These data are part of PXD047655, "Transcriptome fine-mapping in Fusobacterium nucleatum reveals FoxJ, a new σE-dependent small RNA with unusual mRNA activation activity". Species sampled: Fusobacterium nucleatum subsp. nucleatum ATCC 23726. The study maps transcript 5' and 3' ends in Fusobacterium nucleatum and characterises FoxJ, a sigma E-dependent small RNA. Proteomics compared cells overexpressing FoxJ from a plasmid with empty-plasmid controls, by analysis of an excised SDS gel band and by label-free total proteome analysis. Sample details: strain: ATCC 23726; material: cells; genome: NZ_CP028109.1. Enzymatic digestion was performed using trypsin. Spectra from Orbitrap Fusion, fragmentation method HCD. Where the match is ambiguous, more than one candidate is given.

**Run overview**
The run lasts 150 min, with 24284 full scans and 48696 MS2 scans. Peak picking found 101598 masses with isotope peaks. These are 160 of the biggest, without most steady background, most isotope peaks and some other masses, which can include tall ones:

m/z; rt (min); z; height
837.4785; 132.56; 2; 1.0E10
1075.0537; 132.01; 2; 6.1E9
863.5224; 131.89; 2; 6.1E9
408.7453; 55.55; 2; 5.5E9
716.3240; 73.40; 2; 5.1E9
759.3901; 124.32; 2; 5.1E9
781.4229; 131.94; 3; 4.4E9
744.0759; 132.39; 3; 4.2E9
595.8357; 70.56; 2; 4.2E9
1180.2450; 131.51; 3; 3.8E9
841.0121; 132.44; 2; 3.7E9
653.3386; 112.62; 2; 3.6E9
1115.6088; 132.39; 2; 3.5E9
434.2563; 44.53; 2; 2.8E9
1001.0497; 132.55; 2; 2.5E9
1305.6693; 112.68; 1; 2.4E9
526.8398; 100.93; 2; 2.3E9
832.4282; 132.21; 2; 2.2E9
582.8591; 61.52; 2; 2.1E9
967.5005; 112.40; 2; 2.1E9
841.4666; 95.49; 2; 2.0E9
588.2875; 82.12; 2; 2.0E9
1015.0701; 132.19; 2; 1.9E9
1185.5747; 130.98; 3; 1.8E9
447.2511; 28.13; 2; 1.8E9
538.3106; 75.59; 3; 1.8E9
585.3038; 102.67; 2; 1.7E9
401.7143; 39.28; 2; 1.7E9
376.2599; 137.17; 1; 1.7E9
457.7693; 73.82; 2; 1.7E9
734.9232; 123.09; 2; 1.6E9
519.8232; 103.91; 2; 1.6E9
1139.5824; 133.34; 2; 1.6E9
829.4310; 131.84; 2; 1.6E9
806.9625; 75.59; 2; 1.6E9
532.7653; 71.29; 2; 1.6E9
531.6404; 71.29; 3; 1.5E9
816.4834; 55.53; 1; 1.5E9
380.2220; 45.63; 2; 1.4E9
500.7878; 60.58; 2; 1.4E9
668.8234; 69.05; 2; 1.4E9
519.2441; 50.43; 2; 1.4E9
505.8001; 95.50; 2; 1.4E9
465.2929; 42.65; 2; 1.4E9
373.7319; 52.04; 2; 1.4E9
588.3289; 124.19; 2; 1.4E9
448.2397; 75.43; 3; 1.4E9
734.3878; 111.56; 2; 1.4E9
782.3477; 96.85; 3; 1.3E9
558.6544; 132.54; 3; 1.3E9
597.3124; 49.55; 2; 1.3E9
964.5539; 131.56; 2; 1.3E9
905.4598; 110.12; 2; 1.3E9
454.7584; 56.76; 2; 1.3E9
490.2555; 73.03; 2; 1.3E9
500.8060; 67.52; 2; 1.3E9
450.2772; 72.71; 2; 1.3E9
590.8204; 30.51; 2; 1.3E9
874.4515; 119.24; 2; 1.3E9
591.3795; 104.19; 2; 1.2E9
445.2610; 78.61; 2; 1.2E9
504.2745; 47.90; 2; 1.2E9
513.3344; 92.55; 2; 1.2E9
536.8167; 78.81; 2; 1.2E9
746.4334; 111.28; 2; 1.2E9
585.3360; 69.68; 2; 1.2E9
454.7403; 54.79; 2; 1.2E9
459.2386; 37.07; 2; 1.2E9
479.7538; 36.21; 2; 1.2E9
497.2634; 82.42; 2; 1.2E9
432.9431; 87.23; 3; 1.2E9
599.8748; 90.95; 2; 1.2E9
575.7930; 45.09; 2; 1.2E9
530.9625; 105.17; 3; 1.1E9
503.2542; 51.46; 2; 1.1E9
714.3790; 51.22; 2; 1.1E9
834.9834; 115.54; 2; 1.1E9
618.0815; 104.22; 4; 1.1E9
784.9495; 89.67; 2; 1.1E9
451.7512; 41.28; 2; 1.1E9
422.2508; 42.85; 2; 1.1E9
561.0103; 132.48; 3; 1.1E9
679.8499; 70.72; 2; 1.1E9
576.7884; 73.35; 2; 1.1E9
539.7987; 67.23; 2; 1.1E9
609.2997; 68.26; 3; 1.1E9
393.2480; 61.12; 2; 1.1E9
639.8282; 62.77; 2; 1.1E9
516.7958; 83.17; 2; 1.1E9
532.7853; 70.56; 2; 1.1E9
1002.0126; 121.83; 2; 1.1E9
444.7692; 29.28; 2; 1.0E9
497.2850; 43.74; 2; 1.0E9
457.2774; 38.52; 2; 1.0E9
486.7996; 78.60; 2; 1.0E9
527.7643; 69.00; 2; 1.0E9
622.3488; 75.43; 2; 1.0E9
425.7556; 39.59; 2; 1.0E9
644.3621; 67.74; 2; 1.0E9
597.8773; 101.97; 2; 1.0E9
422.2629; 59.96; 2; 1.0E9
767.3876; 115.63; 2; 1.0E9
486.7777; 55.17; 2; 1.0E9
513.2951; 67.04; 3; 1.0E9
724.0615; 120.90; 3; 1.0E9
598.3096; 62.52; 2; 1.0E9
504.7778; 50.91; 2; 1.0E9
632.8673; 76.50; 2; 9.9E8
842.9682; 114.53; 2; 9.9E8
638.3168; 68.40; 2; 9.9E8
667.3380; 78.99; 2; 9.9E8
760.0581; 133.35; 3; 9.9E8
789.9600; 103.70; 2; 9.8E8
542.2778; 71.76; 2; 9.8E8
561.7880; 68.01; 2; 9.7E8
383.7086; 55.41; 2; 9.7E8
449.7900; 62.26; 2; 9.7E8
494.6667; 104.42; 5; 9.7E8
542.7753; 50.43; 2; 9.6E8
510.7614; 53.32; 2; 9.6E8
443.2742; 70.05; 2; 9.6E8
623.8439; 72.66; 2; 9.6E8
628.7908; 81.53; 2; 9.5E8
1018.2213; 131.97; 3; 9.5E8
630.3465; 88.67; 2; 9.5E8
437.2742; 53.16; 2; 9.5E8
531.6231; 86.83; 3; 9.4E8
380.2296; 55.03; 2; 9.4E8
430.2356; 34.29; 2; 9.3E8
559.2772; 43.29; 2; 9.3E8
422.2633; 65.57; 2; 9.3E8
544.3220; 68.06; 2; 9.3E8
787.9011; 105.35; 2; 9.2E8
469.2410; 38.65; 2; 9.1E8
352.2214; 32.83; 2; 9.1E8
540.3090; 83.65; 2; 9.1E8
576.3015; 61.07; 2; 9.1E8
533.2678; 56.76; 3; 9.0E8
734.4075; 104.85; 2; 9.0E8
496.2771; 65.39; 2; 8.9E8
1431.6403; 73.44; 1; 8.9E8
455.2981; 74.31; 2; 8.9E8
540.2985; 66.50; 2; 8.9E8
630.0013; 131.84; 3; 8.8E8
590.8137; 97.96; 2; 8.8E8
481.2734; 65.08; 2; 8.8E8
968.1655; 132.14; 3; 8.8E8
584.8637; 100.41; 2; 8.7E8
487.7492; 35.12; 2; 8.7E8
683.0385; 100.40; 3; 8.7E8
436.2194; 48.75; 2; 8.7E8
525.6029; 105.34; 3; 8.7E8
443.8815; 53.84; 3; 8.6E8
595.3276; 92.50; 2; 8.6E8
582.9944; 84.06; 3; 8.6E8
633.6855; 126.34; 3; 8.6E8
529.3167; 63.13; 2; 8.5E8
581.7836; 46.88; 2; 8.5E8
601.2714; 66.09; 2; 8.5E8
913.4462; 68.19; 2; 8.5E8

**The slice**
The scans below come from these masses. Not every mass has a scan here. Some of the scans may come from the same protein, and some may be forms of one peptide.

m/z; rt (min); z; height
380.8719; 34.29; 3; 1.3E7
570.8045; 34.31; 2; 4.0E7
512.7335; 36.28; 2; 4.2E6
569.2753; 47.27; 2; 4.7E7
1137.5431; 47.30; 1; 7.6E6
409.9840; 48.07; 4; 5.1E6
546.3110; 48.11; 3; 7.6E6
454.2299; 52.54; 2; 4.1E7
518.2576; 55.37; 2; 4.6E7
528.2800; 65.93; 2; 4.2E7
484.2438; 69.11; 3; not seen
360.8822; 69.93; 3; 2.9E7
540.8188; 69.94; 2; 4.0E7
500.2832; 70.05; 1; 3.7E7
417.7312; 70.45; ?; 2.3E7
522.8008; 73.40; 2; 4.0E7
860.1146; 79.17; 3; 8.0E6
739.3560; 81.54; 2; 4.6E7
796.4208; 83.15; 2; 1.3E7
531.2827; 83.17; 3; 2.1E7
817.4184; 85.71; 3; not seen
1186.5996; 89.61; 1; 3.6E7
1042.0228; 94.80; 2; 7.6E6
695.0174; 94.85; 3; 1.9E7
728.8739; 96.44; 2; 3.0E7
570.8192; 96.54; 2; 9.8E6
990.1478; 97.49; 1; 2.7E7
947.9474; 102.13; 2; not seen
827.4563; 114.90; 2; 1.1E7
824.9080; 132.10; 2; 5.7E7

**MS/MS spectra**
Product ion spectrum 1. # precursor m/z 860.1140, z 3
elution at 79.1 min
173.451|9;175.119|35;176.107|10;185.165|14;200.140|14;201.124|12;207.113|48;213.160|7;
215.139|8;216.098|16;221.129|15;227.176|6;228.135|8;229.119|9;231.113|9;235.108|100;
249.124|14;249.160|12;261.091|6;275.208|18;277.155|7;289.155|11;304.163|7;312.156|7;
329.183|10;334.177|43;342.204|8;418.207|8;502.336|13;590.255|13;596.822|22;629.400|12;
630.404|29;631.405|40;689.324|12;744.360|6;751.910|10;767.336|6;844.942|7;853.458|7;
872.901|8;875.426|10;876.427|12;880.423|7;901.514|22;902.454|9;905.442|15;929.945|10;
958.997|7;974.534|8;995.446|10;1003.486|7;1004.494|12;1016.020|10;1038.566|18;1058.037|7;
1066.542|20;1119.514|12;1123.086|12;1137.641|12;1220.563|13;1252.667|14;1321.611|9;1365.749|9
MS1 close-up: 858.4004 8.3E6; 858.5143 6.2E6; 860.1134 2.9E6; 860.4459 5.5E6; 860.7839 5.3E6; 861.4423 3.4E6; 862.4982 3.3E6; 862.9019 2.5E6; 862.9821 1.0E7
Proposed peptide: YAVITNIDADHLDVHGNLDNIKK - 99%
From: UDP-N-acetylmuramate--L-alanine ligase (murC, Q8RDQ2)
Assigned peaks:
275.208 → y_2
502.336 → y_4
901.514 → y_8
1038.566 → y_9
1137.641 → y_10
1252.667 → y_11
1365.749 → y_12
751.910 → y_13 2+
844.942 → y_15 2+
902.454 → y_16 2+
958.997 → y_17 2+
1016.020 → y_18 2+
1066.542 → y_19 2+
1123.086 → y_20 2+
235.108 → b_2
334.177 → b_3
1058.037 → y_19-NH3 2+
207.113 → a_2
185.165 → internal VI-CO
200.140 → internal NI-CO
201.124 → internal ID-CO
213.160 → internal VI
215.139 → internal IT
216.098 → internal TN
228.135 → internal NI
229.119 → internal ID
329.183 → internal ITN

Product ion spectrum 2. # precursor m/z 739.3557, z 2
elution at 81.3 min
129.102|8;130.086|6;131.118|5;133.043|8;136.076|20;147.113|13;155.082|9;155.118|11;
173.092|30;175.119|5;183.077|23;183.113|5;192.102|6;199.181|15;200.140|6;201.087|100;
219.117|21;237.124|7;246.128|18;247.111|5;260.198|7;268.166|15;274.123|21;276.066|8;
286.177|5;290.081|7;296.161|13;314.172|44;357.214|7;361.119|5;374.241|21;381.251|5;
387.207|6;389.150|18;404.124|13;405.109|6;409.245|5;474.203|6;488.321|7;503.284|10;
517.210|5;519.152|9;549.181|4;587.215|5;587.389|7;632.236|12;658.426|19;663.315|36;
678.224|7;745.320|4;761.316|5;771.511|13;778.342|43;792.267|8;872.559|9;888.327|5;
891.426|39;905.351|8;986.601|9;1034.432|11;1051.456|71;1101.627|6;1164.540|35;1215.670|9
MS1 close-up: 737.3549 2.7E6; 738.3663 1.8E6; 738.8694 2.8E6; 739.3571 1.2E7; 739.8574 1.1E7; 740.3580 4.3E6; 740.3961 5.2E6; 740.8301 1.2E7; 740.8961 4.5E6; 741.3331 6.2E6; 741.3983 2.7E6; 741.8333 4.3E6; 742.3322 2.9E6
Proposed peptide: EAIIC[+57.0215]LDC[+57.0215]ENLK - 99%
From: UDP-N-acetylmuramate--L-alanine ligase (murC, Q8RDQ2)
Assigned peaks:
147.113 → y_1
260.198 → y_2
374.241 → y_3
503.284 → y_4
663.315 → y_5
778.342 → y_6
891.426 → y_7
1051.456 → y_8
1164.540 → y_9
201.087 → b_2
314.172 → b_3
129.102 → y_1-H2O
130.086 → y_1-NH3
357.214 → y_3-NH3
761.316 → y_6-NH3
1034.432 → y_8-NH3
183.077 → b_2-H2O
296.161 → b_3-H2O
409.245 → b_4-H2O
173.092 → a_2
286.177 → a_3
246.128 → internal IC[+57.0215]-CO
274.123 → internal IC[+57.0215]
276.066 → internal DC[+57.0215]
290.081 → internal C[+57.0215]E
387.207 → internal IIC[+57.0215]
389.150 → internal C[+57.0215]LD
404.124 → internal C[+57.0215]EN
405.109 → internal DC[+57.0215]E
517.210 → internal C[+57.0215]ENL
519.152 → internal DC[+57.0215]EN
549.181 → internal C[+57.0215]LDC[+57.0215]
133.043 → imm(C(cam))

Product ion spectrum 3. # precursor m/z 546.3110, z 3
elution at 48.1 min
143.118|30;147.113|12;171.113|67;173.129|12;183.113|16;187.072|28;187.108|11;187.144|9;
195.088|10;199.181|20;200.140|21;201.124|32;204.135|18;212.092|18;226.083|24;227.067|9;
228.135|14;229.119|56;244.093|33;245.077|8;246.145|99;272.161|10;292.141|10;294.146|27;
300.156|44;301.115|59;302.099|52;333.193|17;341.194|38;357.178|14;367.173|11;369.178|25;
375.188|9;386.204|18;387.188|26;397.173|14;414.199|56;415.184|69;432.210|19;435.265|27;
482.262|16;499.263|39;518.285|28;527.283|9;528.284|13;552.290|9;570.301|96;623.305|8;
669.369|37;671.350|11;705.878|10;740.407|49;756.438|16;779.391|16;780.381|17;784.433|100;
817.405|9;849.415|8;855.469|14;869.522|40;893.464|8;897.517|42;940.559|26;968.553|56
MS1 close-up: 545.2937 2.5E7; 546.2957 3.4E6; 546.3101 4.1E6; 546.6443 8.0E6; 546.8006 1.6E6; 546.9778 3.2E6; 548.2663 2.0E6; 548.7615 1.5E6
Proposed peptide: LLNRETGIAVAGTHGK - 99%
From: UDP-N-acetylmuramate--L-alanine ligase (murC, Q8RDQ2)
Assigned peaks:
147.113 → y_1
204.135 → y_2
341.194 → y_3
499.263 → y_5
570.301 → y_6
669.369 → y_7
740.407 → y_8
705.878 → y_14 2+
784.433 → b_7
897.517 → b_8
968.553 → b_9
187.108 → y_2-NH3
552.290 → y_6-H2O
199.181 → a_2
756.438 → a_7
869.522 → a_8
940.559 → a_9
228.135 → internal VAG
272.161 → internal TGI
367.173 → internal AGTH

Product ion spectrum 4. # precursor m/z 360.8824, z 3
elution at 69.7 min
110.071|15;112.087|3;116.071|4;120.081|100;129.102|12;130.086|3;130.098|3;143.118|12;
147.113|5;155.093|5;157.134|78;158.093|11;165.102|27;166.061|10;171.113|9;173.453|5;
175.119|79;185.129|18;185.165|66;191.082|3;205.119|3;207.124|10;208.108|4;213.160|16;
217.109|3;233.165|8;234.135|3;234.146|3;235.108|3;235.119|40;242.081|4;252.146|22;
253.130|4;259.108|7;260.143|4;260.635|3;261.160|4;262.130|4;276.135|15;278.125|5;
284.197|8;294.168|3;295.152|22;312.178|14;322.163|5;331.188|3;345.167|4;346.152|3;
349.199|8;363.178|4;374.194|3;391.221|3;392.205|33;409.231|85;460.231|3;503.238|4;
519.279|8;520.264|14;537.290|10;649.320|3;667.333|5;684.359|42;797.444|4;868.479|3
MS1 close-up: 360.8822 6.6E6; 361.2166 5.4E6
Proposed peptide: LVAIFQPHR - 99%
From: UDP-N-acetylmuramate--L-alanine ligase (murC, Q8RDQ2)
Assigned peaks:
175.119 → y_1
312.178 → y_2
409.231 → y_3
205.119 → y_3 2+
537.290 → y_4
684.359 → y_5
797.444 → y_6
868.479 → y_7
213.160 → b_2
284.197 → b_3
158.093 → y_1-NH3
294.168 → y_2-H2O
295.152 → y_2-NH3
391.221 → y_3-H2O
392.205 → y_3-NH3
519.279 → y_4-H2O
520.264 → y_4-NH3
260.635 → y_4-NH3 2+
667.333 → y_5-NH3
185.165 → a_2
143.118 → internal VA-CO
157.134 → internal AI-CO
171.113 → internal VA
185.129 → internal AI
207.124 → internal PH-CO
233.165 → internal IF-CO
235.119 → internal PH
261.160 → internal IF
276.135 → internal FQ
363.178 → internal QPH
110.071 → imm(H)
112.087 → imm(R-NH3)
120.081 → imm(F)

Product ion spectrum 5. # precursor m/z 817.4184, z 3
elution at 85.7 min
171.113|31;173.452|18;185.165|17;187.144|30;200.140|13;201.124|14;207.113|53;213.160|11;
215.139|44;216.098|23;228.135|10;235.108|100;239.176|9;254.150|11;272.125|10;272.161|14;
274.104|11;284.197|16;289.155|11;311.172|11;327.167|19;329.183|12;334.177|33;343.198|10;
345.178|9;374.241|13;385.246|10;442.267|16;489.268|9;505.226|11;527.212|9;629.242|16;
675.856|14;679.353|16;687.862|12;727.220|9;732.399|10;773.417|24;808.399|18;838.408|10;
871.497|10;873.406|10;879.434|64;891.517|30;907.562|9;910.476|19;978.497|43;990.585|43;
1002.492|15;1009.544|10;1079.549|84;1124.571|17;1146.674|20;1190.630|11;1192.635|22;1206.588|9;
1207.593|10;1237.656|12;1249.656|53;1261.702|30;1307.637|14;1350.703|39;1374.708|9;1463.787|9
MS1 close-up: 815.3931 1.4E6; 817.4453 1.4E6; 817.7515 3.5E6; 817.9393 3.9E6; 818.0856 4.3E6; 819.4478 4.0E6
Compared with scan 1, this peptide measures about 128.09 Da lighter. Recurring here: scan 1's b_2 and b_3. Moved by the same mass: that scan's y_4 to 374.241 (y_3 here), y_8 to 773.417 (y_7 here), y_9 to 910.476 (y_8 here), y_10 to 1009.544 (y_9 here), y_11 to 1124.571 (y_10 here).
Proposed peptide: YAVITNIDADHLDVHGNLDNIK - 99%
From: UDP-N-acetylmuramate--L-alanine ligase (murC, Q8RDQ2)
Assigned peaks:
374.241 → y_3
489.268 → y_4
773.417 → y_7
910.476 → y_8
1009.544 → y_9
1124.571 → y_10
1237.656 → y_11
1374.708 → y_12
687.862 → y_12 2+
838.408 → y_15 2+
1002.492 → y_18 2+
235.108 → b_2
334.177 → b_3
679.353 → y_12-NH3 2+
207.113 → a_2
311.172 → internal ITN-H2O
329.183 → internal ITN
Looks chimeric with: VALTGLTVAENFRDK (2+), giving b_2 171.113, b_3 284.197, b_4 385.246, b_5 442.267, y_6 808.399, y_7 879.434, y_8 978.497, y_9 1079.549, y_10 1192.635, y_11 1249.656, y_12 1350.703, y_13 1463.787

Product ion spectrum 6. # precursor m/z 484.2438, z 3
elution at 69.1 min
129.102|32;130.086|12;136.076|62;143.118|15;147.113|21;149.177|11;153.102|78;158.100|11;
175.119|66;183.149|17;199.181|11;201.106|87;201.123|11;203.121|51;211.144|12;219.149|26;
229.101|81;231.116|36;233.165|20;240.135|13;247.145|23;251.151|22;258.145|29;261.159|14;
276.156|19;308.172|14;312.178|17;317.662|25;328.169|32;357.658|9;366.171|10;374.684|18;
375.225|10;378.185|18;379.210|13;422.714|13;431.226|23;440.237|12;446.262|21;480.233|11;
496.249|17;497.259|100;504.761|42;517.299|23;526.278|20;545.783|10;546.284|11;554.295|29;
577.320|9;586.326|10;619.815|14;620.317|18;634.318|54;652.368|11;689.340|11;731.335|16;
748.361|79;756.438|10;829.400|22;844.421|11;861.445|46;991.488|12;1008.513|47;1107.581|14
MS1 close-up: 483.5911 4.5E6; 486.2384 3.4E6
Proposed peptide: LHGAFYNMAAVEK - 99%
From: 5-oxoprolinase subunit A (pxpA, Q8RG75)
Assigned peaks:
147.113 → y_1
276.156 → y_2
375.225 → y_3
446.262 → y_4
517.299 → y_5
251.151 → b_2
308.172 → b_3
379.210 → b_4
526.278 → b_5
689.340 → b_6
129.102 → y_1-H2O
130.086 → y_1-NH3
258.145 → y_2-H2O
136.076 → imm(Y)
Looks chimeric with: IPMVFLNHGQHR (3+), giving y_1 175.119, b_2 211.144, y_2 312.178, y_3 440.237, y_4 497.259, y_5 634.318, y_6 748.361, y_7 861.445, y_8 1008.513, y_9 1107.581

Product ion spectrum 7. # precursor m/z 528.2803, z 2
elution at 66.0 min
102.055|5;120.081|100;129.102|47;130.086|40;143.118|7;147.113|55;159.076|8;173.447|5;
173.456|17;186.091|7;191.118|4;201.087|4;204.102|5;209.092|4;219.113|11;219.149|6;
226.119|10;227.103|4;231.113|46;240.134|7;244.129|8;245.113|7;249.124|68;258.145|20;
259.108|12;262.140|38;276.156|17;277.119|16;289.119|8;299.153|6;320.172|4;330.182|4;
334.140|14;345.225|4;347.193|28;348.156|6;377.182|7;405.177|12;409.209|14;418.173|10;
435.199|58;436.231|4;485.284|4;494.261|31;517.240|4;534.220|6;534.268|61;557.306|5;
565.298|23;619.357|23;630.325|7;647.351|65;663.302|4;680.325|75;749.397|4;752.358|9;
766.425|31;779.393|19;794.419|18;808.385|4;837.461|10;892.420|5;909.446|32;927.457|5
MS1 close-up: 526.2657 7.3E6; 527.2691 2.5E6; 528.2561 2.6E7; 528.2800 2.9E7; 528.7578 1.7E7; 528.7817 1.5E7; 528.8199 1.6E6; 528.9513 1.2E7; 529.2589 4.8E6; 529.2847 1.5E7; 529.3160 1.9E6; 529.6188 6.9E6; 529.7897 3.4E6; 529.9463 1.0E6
Proposed peptide: RYDVLFDK - 99%
From: UDP-N-acetylmuramate--L-alanine ligase (murC, Q8RDQ2)
Assigned peaks:
147.113 → y_1
262.140 → y_2
409.209 → y_3
320.172 → b_2
435.199 → b_3
534.268 → b_4
647.351 → b_5
794.419 → b_6
909.446 → b_7
129.102 → y_1-H2O
130.086 → y_1-NH3
244.129 → y_2-H2O
245.113 → y_2-NH3
418.173 → b_3-NH3
517.240 → b_4-NH3
630.325 → b_5-NH3
892.420 → b_7-NH3
619.357 → a_5
766.425 → a_6
120.081 → imm(F)

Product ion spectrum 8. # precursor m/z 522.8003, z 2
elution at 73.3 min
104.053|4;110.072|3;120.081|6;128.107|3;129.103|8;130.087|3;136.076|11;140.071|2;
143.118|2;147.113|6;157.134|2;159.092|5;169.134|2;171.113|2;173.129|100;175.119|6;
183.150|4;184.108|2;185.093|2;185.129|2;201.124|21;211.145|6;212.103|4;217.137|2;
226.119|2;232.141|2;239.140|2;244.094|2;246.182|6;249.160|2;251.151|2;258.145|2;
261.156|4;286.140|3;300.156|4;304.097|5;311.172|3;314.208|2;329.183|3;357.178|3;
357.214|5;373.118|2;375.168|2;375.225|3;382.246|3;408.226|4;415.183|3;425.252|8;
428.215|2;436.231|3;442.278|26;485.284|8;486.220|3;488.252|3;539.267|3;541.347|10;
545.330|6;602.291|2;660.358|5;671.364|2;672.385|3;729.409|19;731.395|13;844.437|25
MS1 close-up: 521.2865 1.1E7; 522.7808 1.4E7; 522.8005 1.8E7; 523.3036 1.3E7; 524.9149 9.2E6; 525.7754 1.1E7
Proposed peptide: SLIADGIEVK - 99%
From: 5-oxoprolinase subunit A (pxpA, Q8RG75)
Assigned peaks:
147.113 → y_1
246.182 → y_2
375.225 → y_3
545.330 → y_5
660.358 → y_6
731.395 → y_7
201.124 → b_2
314.208 → b_3
129.103 → y_1-H2O
130.087 → y_1-NH3
357.214 → y_3-H2O
173.129 → a_2
143.118 → internal GI-CO
157.134 → internal IA-CO
171.113 → internal GI
185.129 → internal IA
244.094 → internal ADG
286.140 → internal DGI
300.156 → internal IAD
357.178 → internal IADG
415.183 → internal DGIE
Looks chimeric with: SIDGMVPIGR (2+), giving y_1 175.119, y_2 232.141, y_4 442.278, y_5 541.347, y_6 672.385, y_7 729.409, y_8 844.437

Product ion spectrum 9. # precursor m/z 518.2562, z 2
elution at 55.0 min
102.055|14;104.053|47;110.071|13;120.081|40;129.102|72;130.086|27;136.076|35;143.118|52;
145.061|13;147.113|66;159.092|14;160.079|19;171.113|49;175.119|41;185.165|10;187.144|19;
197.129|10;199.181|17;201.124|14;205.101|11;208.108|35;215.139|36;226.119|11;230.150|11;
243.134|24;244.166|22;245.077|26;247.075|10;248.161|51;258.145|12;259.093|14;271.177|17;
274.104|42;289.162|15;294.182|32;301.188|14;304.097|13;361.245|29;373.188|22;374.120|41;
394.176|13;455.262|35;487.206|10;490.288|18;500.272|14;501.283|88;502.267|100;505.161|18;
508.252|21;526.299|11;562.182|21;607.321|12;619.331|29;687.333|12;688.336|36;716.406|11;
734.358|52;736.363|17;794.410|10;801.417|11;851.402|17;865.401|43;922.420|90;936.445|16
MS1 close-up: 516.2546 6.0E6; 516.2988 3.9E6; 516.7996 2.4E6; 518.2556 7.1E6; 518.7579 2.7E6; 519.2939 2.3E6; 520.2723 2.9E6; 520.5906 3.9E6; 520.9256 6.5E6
Proposed peptide: LGMDEEITK - 99%
From: a variant or close relative of 5-oxoprolinase subunit A (pxpA, Q8RG75)
Assigned peaks:
147.113 → y_1
248.161 → y_2
361.245 → y_3
490.288 → y_4
619.331 → y_5
734.358 → y_6
865.401 → y_7
922.420 → y_8
171.113 → b_2
129.102 → y_1-H2O
130.086 → y_1-NH3
230.150 → y_2-H2O
143.118 → a_2
304.097 → internal GMD
374.120 → internal DEE
487.206 → internal DEEI
505.161 → internal MDEE
102.055 → imm(E)
104.053 → imm(M)

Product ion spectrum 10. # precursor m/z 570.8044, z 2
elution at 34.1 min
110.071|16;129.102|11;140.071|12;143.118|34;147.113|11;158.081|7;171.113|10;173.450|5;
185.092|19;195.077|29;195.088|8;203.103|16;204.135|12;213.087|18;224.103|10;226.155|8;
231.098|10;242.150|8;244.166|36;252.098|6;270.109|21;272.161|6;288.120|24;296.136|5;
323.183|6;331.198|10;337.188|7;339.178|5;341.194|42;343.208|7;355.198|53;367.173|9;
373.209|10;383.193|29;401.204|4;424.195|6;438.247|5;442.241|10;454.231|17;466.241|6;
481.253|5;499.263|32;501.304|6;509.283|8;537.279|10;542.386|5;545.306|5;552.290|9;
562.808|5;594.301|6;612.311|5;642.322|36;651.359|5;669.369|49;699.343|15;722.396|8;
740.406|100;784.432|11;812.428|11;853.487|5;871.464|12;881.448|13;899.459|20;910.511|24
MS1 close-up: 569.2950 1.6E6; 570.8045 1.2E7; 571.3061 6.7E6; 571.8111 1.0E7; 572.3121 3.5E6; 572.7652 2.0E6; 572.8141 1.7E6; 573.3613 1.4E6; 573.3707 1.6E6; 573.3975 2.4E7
Relative to scan 3, the neutral mass is about 496.32 Da lighter. Recurring here: that scan's y_1, y_2, y_3, y_5, y_7 and y_8. Shifted by that mass: that scan's b_7 to 288.120 (b_3 here), b_8 to 401.204 (b_4 here).
Proposed peptide: ETGIAVAGTHGK - 99%
From: UDP-N-acetylmuramate--L-alanine ligase (murC, Q8RDQ2)
Assigned peaks:
147.113 → y_1
204.135 → y_2
341.194 → y_3
442.241 → y_4
499.263 → y_5
669.369 → y_7
740.406 → y_8
853.487 → y_9
910.511 → y_10
231.098 → b_2
288.120 → b_3
401.204 → b_4
129.102 → y_1-H2O
323.183 → y_3-H2O
481.253 → y_5-H2O
552.290 → y_6-H2O
651.359 → y_7-H2O
722.396 → y_8-H2O
213.087 → b_2-H2O
270.109 → b_3-H2O
383.193 → b_4-H2O
454.231 → b_5-H2O
203.103 → a_2
373.209 → a_4
143.118 → internal GI-CO
171.113 → internal GI
195.088 → internal HG
242.150 → internal GIA
272.161 → internal TGI
296.136 → internal GTH
367.173 → internal AGTH
110.071 → imm(H)

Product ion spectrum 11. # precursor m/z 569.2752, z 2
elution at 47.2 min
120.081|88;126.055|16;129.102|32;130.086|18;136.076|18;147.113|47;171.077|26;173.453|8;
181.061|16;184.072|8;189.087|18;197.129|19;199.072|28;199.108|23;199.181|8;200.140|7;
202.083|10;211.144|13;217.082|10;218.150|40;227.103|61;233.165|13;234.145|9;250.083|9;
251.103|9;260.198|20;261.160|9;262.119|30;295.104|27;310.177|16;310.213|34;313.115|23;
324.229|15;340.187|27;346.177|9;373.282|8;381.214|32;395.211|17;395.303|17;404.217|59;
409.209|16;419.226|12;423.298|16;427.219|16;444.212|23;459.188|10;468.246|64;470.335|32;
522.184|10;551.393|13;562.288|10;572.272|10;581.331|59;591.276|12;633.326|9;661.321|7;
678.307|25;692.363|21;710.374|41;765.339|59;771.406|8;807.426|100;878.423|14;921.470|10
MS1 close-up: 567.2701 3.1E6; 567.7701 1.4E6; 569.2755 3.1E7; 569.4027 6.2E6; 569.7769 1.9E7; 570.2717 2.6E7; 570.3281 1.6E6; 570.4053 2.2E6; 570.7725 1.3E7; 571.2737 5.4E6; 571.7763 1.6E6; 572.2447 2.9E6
Proposed peptide: ESNPELSYAK - 99%
From: UDP-N-acetylmuramate--L-alanine ligase (murC, Q8RDQ2)
Assigned peaks:
147.113 → y_1
218.150 → y_2
381.214 → y_3
468.246 → y_4
581.331 → y_5
710.374 → y_6
807.426 → y_7
404.217 → y_7 2+
921.470 → y_8
217.082 → b_2
129.102 → y_1-H2O
130.086 → y_1-NH3
200.140 → y_2-H2O
692.363 → y_6-H2O
395.211 → y_7-H2O 2+
199.072 → b_2-H2O
313.115 → b_3-H2O
189.087 → a_2
184.072 → internal SN-H2O
199.108 → internal PE-CO
202.083 → internal SN
227.103 → internal PE
251.103 → internal SY
340.187 → internal PEL
427.219 → internal PELS
661.321 → internal PELSYA
136.076 → imm(Y)
Looks chimeric with: GGFLSSGDNASK (2+), giving y_2 234.145, b_3 262.119, y_4 419.226, y_6 591.276, y_7 678.307, y_8 765.339, y_9 878.423

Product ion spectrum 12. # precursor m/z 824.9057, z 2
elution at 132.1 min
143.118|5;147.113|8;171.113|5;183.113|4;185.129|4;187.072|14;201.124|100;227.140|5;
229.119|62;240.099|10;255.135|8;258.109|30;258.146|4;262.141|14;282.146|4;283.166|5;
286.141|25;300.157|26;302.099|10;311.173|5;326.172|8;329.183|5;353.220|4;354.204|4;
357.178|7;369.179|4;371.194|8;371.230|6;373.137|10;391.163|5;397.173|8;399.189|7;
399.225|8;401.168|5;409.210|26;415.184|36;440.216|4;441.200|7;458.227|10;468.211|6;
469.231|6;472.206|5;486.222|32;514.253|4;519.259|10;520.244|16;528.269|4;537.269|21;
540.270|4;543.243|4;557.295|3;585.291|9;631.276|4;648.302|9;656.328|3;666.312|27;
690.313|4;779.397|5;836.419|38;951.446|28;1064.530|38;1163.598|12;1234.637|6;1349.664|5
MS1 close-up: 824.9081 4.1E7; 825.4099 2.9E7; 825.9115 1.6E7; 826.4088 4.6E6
Proposed peptide: DLADAVLDGIEQFDK - 99%
From: 5-oxoprolinase subunit A (pxpA, Q8RG75)
Assigned peaks:
147.113 → y_1
262.141 → y_2
409.210 → y_3
537.269 → y_4
666.312 → y_5
779.397 → y_6
836.419 → y_7
951.446 → y_8
1064.530 → y_9
1163.598 → y_10
1234.637 → y_11
1349.664 → y_12
229.119 → b_2
300.157 → b_3
415.184 → b_4
486.222 → b_5
585.291 → b_6
519.259 → y_4-H2O
520.244 → y_4-NH3
648.302 → y_5-H2O
282.146 → b_3-H2O
397.173 → b_4-H2O
468.211 → b_5-H2O
201.124 → a_2
458.227 → a_5
557.295 → a_6
143.118 → internal AV-CO
171.113 → internal AV
185.129 → internal LA
187.072 → internal AD
240.099 → internal EQ-H2O
258.109 → internal EQ
286.141 → internal DAV
357.178 → internal ADAV
371.194 → internal IEQ
391.163 → internal QFD
399.225 → internal DAVL

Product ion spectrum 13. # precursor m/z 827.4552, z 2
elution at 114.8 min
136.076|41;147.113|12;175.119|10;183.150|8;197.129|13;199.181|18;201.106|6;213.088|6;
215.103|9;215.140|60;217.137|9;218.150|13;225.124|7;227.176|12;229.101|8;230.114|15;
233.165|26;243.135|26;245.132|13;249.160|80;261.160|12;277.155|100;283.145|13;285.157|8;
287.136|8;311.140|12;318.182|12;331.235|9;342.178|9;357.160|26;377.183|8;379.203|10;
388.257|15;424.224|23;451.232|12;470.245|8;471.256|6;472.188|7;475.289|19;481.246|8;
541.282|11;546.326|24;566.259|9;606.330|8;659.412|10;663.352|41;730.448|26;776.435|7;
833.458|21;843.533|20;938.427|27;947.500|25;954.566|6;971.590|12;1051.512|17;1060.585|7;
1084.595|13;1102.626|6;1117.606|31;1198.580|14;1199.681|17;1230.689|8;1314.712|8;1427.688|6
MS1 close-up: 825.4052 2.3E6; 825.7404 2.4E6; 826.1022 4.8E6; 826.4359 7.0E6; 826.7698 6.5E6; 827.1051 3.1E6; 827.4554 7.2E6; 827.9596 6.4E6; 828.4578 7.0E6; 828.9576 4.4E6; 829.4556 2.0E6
Proposed peptide: IYFIGINGIGMSGLAK - 99%
From: UDP-N-acetylmuramate--L-alanine ligase (murC, Q8RDQ2)
Assigned peaks:
147.113 → y_1
218.150 → y_2
331.235 → y_3
388.257 → y_4
475.289 → y_5
606.330 → y_6
663.352 → y_7
776.435 → y_8
833.458 → y_9
947.500 → y_10
1060.585 → y_11
1117.606 → y_12
1230.689 → y_13
277.155 → b_2
424.224 → b_3
249.160 → a_2
233.165 → internal FI-CO
261.160 → internal FI
283.145 → internal YF-CO
285.157 → internal GIN
311.140 → internal YF
318.182 → internal FIG
342.178 → internal GING
481.246 → internal YFIG
136.076 → imm(Y)

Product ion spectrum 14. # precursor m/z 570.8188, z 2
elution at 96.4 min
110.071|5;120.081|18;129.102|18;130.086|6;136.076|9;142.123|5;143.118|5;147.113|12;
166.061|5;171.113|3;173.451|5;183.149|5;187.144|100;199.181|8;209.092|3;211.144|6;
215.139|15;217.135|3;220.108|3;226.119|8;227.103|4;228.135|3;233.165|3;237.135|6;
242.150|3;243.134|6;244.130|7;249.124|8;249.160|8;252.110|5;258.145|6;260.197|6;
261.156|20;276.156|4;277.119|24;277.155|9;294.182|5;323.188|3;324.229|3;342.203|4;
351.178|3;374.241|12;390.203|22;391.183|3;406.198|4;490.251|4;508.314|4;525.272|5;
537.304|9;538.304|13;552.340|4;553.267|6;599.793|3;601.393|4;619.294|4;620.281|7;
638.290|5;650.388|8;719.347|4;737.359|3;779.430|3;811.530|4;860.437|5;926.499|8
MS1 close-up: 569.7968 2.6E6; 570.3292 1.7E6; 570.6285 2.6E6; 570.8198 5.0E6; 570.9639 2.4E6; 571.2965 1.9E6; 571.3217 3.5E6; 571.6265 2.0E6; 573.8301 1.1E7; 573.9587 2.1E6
Proposed peptide: TIFELYINK - 99%
From: UDP-N-acetylmuramate--L-alanine ligase (murC, Q8RDQ2)
Assigned peaks:
147.113 → y_1
261.156 → y_2
374.241 → y_3
537.304 → y_4
650.388 → y_5
779.430 → y_6
926.499 → y_7
215.139 → b_2
129.102 → y_1-H2O
130.086 → y_1-NH3
244.130 → y_2-NH3
187.144 → a_2
228.135 → internal IN
243.134 → internal EL
249.124 → internal FE-CO
249.160 → internal LY-CO
277.119 → internal FE
277.155 → internal LY
390.203 → internal IFE
406.198 → internal ELY
553.267 → internal FELY
120.081 → imm(F)
136.076 → imm(Y)

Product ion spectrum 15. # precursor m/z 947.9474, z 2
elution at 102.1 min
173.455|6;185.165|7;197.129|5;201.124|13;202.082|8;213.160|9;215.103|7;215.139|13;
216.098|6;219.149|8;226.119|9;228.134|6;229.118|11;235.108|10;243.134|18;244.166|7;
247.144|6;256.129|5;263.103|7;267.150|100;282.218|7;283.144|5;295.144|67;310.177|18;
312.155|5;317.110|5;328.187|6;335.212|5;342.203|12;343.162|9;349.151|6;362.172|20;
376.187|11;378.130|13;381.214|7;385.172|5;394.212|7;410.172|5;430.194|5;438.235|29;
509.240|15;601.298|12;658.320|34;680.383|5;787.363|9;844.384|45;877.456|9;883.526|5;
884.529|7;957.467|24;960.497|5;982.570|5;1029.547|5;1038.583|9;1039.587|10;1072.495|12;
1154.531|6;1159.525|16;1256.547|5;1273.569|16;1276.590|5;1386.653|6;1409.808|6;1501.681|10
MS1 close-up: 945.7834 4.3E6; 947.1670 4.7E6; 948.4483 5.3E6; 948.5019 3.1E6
Proposed peptide: FFVDLNSDIGEGYGAYK - 99%
From: 5-oxoprolinase subunit A (pxpA, Q8RG75)
Assigned peaks:
310.177 → y_2
381.214 → y_3
438.235 → y_4
601.298 → y_5
658.320 → y_6
787.363 → y_7
844.384 → y_8
957.467 → y_9
1072.495 → y_10
1159.525 → y_11
1273.569 → y_12
1386.653 → y_13
1501.681 → y_14
295.144 → b_2
394.212 → b_3
509.240 → b_4
1256.547 → y_12-NH3
1276.590 → b_12-H2O
267.150 → a_2
201.124 → internal DL-CO
202.082 → internal NS
215.103 → internal VD
219.149 → internal FV-CO
228.134 → internal LN
229.118 → internal DL
235.108 → internal AY
247.144 → internal FV
317.110 → internal NSD
328.187 → internal VDL
343.162 → internal DLN
349.151 → internal GYGA
362.172 → internal FVD
430.194 → internal DLNS

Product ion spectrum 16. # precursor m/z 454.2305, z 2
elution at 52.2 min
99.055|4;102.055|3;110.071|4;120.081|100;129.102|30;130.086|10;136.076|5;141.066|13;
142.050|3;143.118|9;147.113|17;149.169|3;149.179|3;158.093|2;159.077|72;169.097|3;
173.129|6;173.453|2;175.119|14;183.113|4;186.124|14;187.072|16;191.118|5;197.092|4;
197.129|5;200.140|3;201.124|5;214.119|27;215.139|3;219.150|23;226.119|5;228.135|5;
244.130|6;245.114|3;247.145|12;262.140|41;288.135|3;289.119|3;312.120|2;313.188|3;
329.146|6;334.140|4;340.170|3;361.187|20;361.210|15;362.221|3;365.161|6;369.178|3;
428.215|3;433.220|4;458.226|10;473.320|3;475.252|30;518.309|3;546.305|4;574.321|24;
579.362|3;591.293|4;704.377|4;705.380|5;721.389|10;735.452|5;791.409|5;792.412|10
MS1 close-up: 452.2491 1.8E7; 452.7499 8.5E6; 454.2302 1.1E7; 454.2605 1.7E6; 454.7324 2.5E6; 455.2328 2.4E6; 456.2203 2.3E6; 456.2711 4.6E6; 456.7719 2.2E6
Proposed peptide: DAFVNVDK - 99%
From: UDP-N-acetylmuramate--L-alanine ligase (murC, Q8RDQ2)
Assigned peaks:
147.113 → y_1
262.140 → y_2
361.210 → y_3
475.252 → y_4
574.321 → y_5
721.389 → y_6
187.072 → b_2
334.140 → b_3
129.102 → y_1-H2O
130.086 → y_1-NH3
244.130 → y_2-H2O
245.114 → y_2-NH3
458.226 → y_4-NH3
159.077 → a_2
186.124 → internal VN-CO
214.119 → internal VN
219.150 → internal FV-CO
247.145 → internal FV
313.188 → internal VNV
329.146 → internal NVD
361.187 → internal FVN
428.215 → internal VNVD
120.081 → imm(F)

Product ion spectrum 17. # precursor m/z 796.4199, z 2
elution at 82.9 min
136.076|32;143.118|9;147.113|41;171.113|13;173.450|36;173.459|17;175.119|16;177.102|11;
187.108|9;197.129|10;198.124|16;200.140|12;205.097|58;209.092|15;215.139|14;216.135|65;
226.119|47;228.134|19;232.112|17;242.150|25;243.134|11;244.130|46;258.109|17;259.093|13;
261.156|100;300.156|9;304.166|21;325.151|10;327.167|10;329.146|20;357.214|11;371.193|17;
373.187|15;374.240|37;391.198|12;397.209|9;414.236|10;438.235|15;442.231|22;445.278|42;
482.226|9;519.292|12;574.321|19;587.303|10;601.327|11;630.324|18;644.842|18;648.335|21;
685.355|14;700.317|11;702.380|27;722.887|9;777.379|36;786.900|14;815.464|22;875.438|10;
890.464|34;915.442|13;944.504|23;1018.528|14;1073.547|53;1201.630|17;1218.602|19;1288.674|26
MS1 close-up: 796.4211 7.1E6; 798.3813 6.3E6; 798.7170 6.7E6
Proposed peptide: FGVSKEEIQEALNK - 99%
From: UDP-N-acetylmuramate--L-alanine ligase (murC, Q8RDQ2)
Assigned peaks:
147.113 → y_1
261.156 → y_2
374.240 → y_3
445.278 → y_4
574.321 → y_5
702.380 → y_6
815.464 → y_7
944.504 → y_8
1073.547 → y_9
601.327 → y_10 2+
1288.674 → y_11
644.842 → y_11 2+
722.887 → y_13 2+
205.097 → b_2
304.166 → b_3
391.198 → b_4
519.292 → b_5
648.335 → b_6
777.379 → b_7
890.464 → b_8
1018.528 → b_9
1218.602 → b_11
244.130 → y_2-NH3
357.214 → y_3-NH3
685.355 → y_6-NH3
373.187 → b_4-H2O
630.324 → b_6-H2O
177.102 → a_2
187.108 → internal VS
198.124 → internal SK-H2O
200.140 → internal LN-CO
215.139 → internal EI-CO
216.135 → internal SK
228.134 → internal LN
242.150 → internal IQ
243.134 → internal EI
258.109 → internal QE
259.093 → internal EE
329.146 → internal QEA
371.193 → internal EIQ
442.231 → internal IQEA

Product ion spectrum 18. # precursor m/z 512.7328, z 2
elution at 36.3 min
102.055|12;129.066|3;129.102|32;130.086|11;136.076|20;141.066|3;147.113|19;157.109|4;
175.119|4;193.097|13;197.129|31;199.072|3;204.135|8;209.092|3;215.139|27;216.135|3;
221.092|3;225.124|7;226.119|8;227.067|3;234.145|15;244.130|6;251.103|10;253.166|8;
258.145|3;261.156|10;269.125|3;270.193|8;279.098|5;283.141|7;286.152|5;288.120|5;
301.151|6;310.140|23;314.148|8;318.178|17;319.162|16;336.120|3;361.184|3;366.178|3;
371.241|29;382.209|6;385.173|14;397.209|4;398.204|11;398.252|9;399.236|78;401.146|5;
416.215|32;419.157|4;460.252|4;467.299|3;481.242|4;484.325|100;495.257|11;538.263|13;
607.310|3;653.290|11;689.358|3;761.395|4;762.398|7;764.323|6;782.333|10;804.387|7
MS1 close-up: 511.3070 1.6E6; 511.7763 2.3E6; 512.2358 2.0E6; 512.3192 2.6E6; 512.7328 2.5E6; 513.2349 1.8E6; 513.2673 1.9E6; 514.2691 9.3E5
Proposed peptide: ELEN[+0.9840]GYGNK - 99%
From: UDP-N-acetylmuramate--L-alanine ligase (murC, Q8RDQ2)
Assigned peaks:
147.113 → y_1
261.156 → y_2
318.178 → y_3
481.242 → y_4
538.263 → y_5
653.290 → y_6
782.333 → y_7
129.102 → y_1-H2O
130.086 → y_1-NH3
244.130 → y_2-NH3
301.151 → y_3-NH3
225.124 → b_2-H2O
102.055 → a_1
215.139 → a_2
336.120 → internal N[+0.9840]GY
136.076 → imm(Y)

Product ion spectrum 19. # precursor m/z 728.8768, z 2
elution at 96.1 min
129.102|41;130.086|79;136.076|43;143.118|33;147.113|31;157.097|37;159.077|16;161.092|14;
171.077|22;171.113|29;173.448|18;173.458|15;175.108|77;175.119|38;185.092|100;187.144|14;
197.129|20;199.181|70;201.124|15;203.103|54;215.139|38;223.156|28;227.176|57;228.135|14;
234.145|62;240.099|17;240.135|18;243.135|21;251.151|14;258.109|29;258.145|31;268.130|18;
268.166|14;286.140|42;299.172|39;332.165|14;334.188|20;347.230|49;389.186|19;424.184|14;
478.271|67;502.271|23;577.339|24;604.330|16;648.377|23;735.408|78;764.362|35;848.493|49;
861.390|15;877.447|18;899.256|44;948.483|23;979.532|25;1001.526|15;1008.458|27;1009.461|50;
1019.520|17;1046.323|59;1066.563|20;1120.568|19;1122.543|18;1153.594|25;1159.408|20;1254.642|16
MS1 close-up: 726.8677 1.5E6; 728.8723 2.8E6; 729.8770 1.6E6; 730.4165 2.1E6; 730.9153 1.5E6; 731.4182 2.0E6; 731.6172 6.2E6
Proposed peptide: TTTSSMLSAVMLSK - 99%
From: UDP-N-acetylmuramate--L-alanine ligase (murC, Q8RDQ2)
Assigned peaks:
147.113 → y_1
234.145 → y_2
347.230 → y_3
478.271 → y_4
577.339 → y_5
648.377 → y_6
735.408 → y_7
848.493 → y_8
979.532 → y_9
1066.563 → y_10
1153.594 → y_11
1254.642 → y_12
203.103 → b_2
129.102 → y_1-H2O
130.086 → y_1-NH3
185.092 → b_2-H2O
286.140 → b_3-H2O
175.108 → a_2
143.118 → internal AV-CO
159.077 → internal SA
171.113 → internal AV
201.124 → internal LS
240.135 → internal SAV-H2O
258.145 → internal SAV
332.165 → internal SML
389.186 → internal SAVM

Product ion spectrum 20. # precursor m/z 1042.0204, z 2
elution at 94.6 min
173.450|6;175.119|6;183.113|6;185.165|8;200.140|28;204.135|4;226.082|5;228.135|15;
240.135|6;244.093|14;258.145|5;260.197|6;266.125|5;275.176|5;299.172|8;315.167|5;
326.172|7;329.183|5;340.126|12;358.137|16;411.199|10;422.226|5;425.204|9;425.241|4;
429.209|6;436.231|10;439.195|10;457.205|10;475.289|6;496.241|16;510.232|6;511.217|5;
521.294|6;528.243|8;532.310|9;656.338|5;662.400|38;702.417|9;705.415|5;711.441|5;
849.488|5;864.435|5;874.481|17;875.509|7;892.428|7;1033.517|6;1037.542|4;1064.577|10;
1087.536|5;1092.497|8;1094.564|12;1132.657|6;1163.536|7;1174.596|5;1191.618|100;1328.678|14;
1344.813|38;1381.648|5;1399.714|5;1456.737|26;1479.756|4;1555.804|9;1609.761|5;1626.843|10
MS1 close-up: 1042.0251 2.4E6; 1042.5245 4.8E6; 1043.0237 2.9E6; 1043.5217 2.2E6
Proposed peptide: ENNVAVGAHPGYPDLLGFGR - 99%
From: 5-oxoprolinase subunit A (pxpA, Q8RG75)
Assigned peaks:
175.119 → y_1
436.231 → y_4
662.400 → y_6
874.481 → y_8
1037.542 → y_9
1094.564 → y_10
1191.618 → y_11
1328.678 → y_12
1399.714 → y_13
1456.737 → y_14
1555.804 → y_15
1626.843 → y_16
244.093 → b_2
358.137 → b_3
457.205 → b_4
528.243 → b_5
892.428 → b_9
1174.596 → y_11-NH3
226.082 → b_2-H2O
340.126 → b_3-H2O
439.195 → b_4-H2O
510.232 → b_5-H2O
511.217 → b_5-NH3
429.209 → a_4
864.435 → a_9
1033.517 → precursor-NH3 2+
228.135 → internal AVG
266.125 → internal GAH
299.172 → internal AVGA
326.172 → internal PDL
Looks chimeric with: YGITREEQDAFALDSQLK (2+), giving y_2 260.197, y_4 475.289, b_9 1092.497, b_10 1163.536, b_12 1381.648, b_14 1609.761

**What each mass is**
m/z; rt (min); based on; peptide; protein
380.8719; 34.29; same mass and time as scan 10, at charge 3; ETGIAVAGTHGK; murC
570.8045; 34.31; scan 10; ETGIAVAGTHGK; murC
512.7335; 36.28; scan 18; ELEN[+0.9840]GYGNK; murC
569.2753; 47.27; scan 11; ESNPELSYAK; murC
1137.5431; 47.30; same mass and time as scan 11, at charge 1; ESNPELSYAK; murC
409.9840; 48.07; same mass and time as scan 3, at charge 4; LLNRETGIAVAGTHGK; murC
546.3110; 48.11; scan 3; LLNRETGIAVAGTHGK; murC
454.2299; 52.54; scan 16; DAFVNVDK; murC
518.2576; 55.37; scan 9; LGMDEEITK; a variant or close relative of pxpA
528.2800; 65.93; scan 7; RYDVLFDK; murC
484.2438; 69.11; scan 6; LHGAFYNMAAVEK; pxpA
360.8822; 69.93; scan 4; LVAIFQPHR; murC
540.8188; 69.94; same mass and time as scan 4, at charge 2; LVAIFQPHR; murC
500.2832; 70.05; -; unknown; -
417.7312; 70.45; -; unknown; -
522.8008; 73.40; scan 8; SLIADGIEVK; pxpA
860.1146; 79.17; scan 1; YAVITNIDADHLDVHGNLDNIKK; murC
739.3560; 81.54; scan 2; EAIIC[+57.0215]LDC[+57.0215]ENLK; murC
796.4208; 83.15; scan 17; FGVSKEEIQEALNK; murC
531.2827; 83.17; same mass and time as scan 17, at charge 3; FGVSKEEIQEALNK; murC
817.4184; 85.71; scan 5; YAVITNIDADHLDVHGNLDNIK; murC
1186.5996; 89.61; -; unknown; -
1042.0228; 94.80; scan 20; ENNVAVGAHPGYPDLLGFGR; pxpA
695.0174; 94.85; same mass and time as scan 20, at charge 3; ENNVAVGAHPGYPDLLGFGR; pxpA
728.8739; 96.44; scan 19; TTTSSMLSAVMLSK; murC
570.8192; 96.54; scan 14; TIFELYINK; murC
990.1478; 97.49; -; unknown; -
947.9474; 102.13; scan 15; FFVDLNSDIGEGYGAYK; pxpA
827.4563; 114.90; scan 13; IYFIGINGIGMSGLAK; murC
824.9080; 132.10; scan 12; DLADAVLDGIEQFDK; pxpA

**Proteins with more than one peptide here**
- Scans 1, 2, 3, 4, 5, 7, 10, 11, 13, 14, 16, 17, 18 and 19: 14 peptides of UDP-N-acetylmuramate--L-alanine ligase (murC, Q8RDQ2). These scans cover residues 12-27, 80-89, 105-134, 177-199, 211-222, 258-266, 295-308, 315-331, 363-371 and 384-391 of its 468 residues.
- Scans 6, 8, 9, 12, 15 and 20: 6 peptides of 5-oxoprolinase subunit A (pxpA, Q8RG75) or of its close relatives.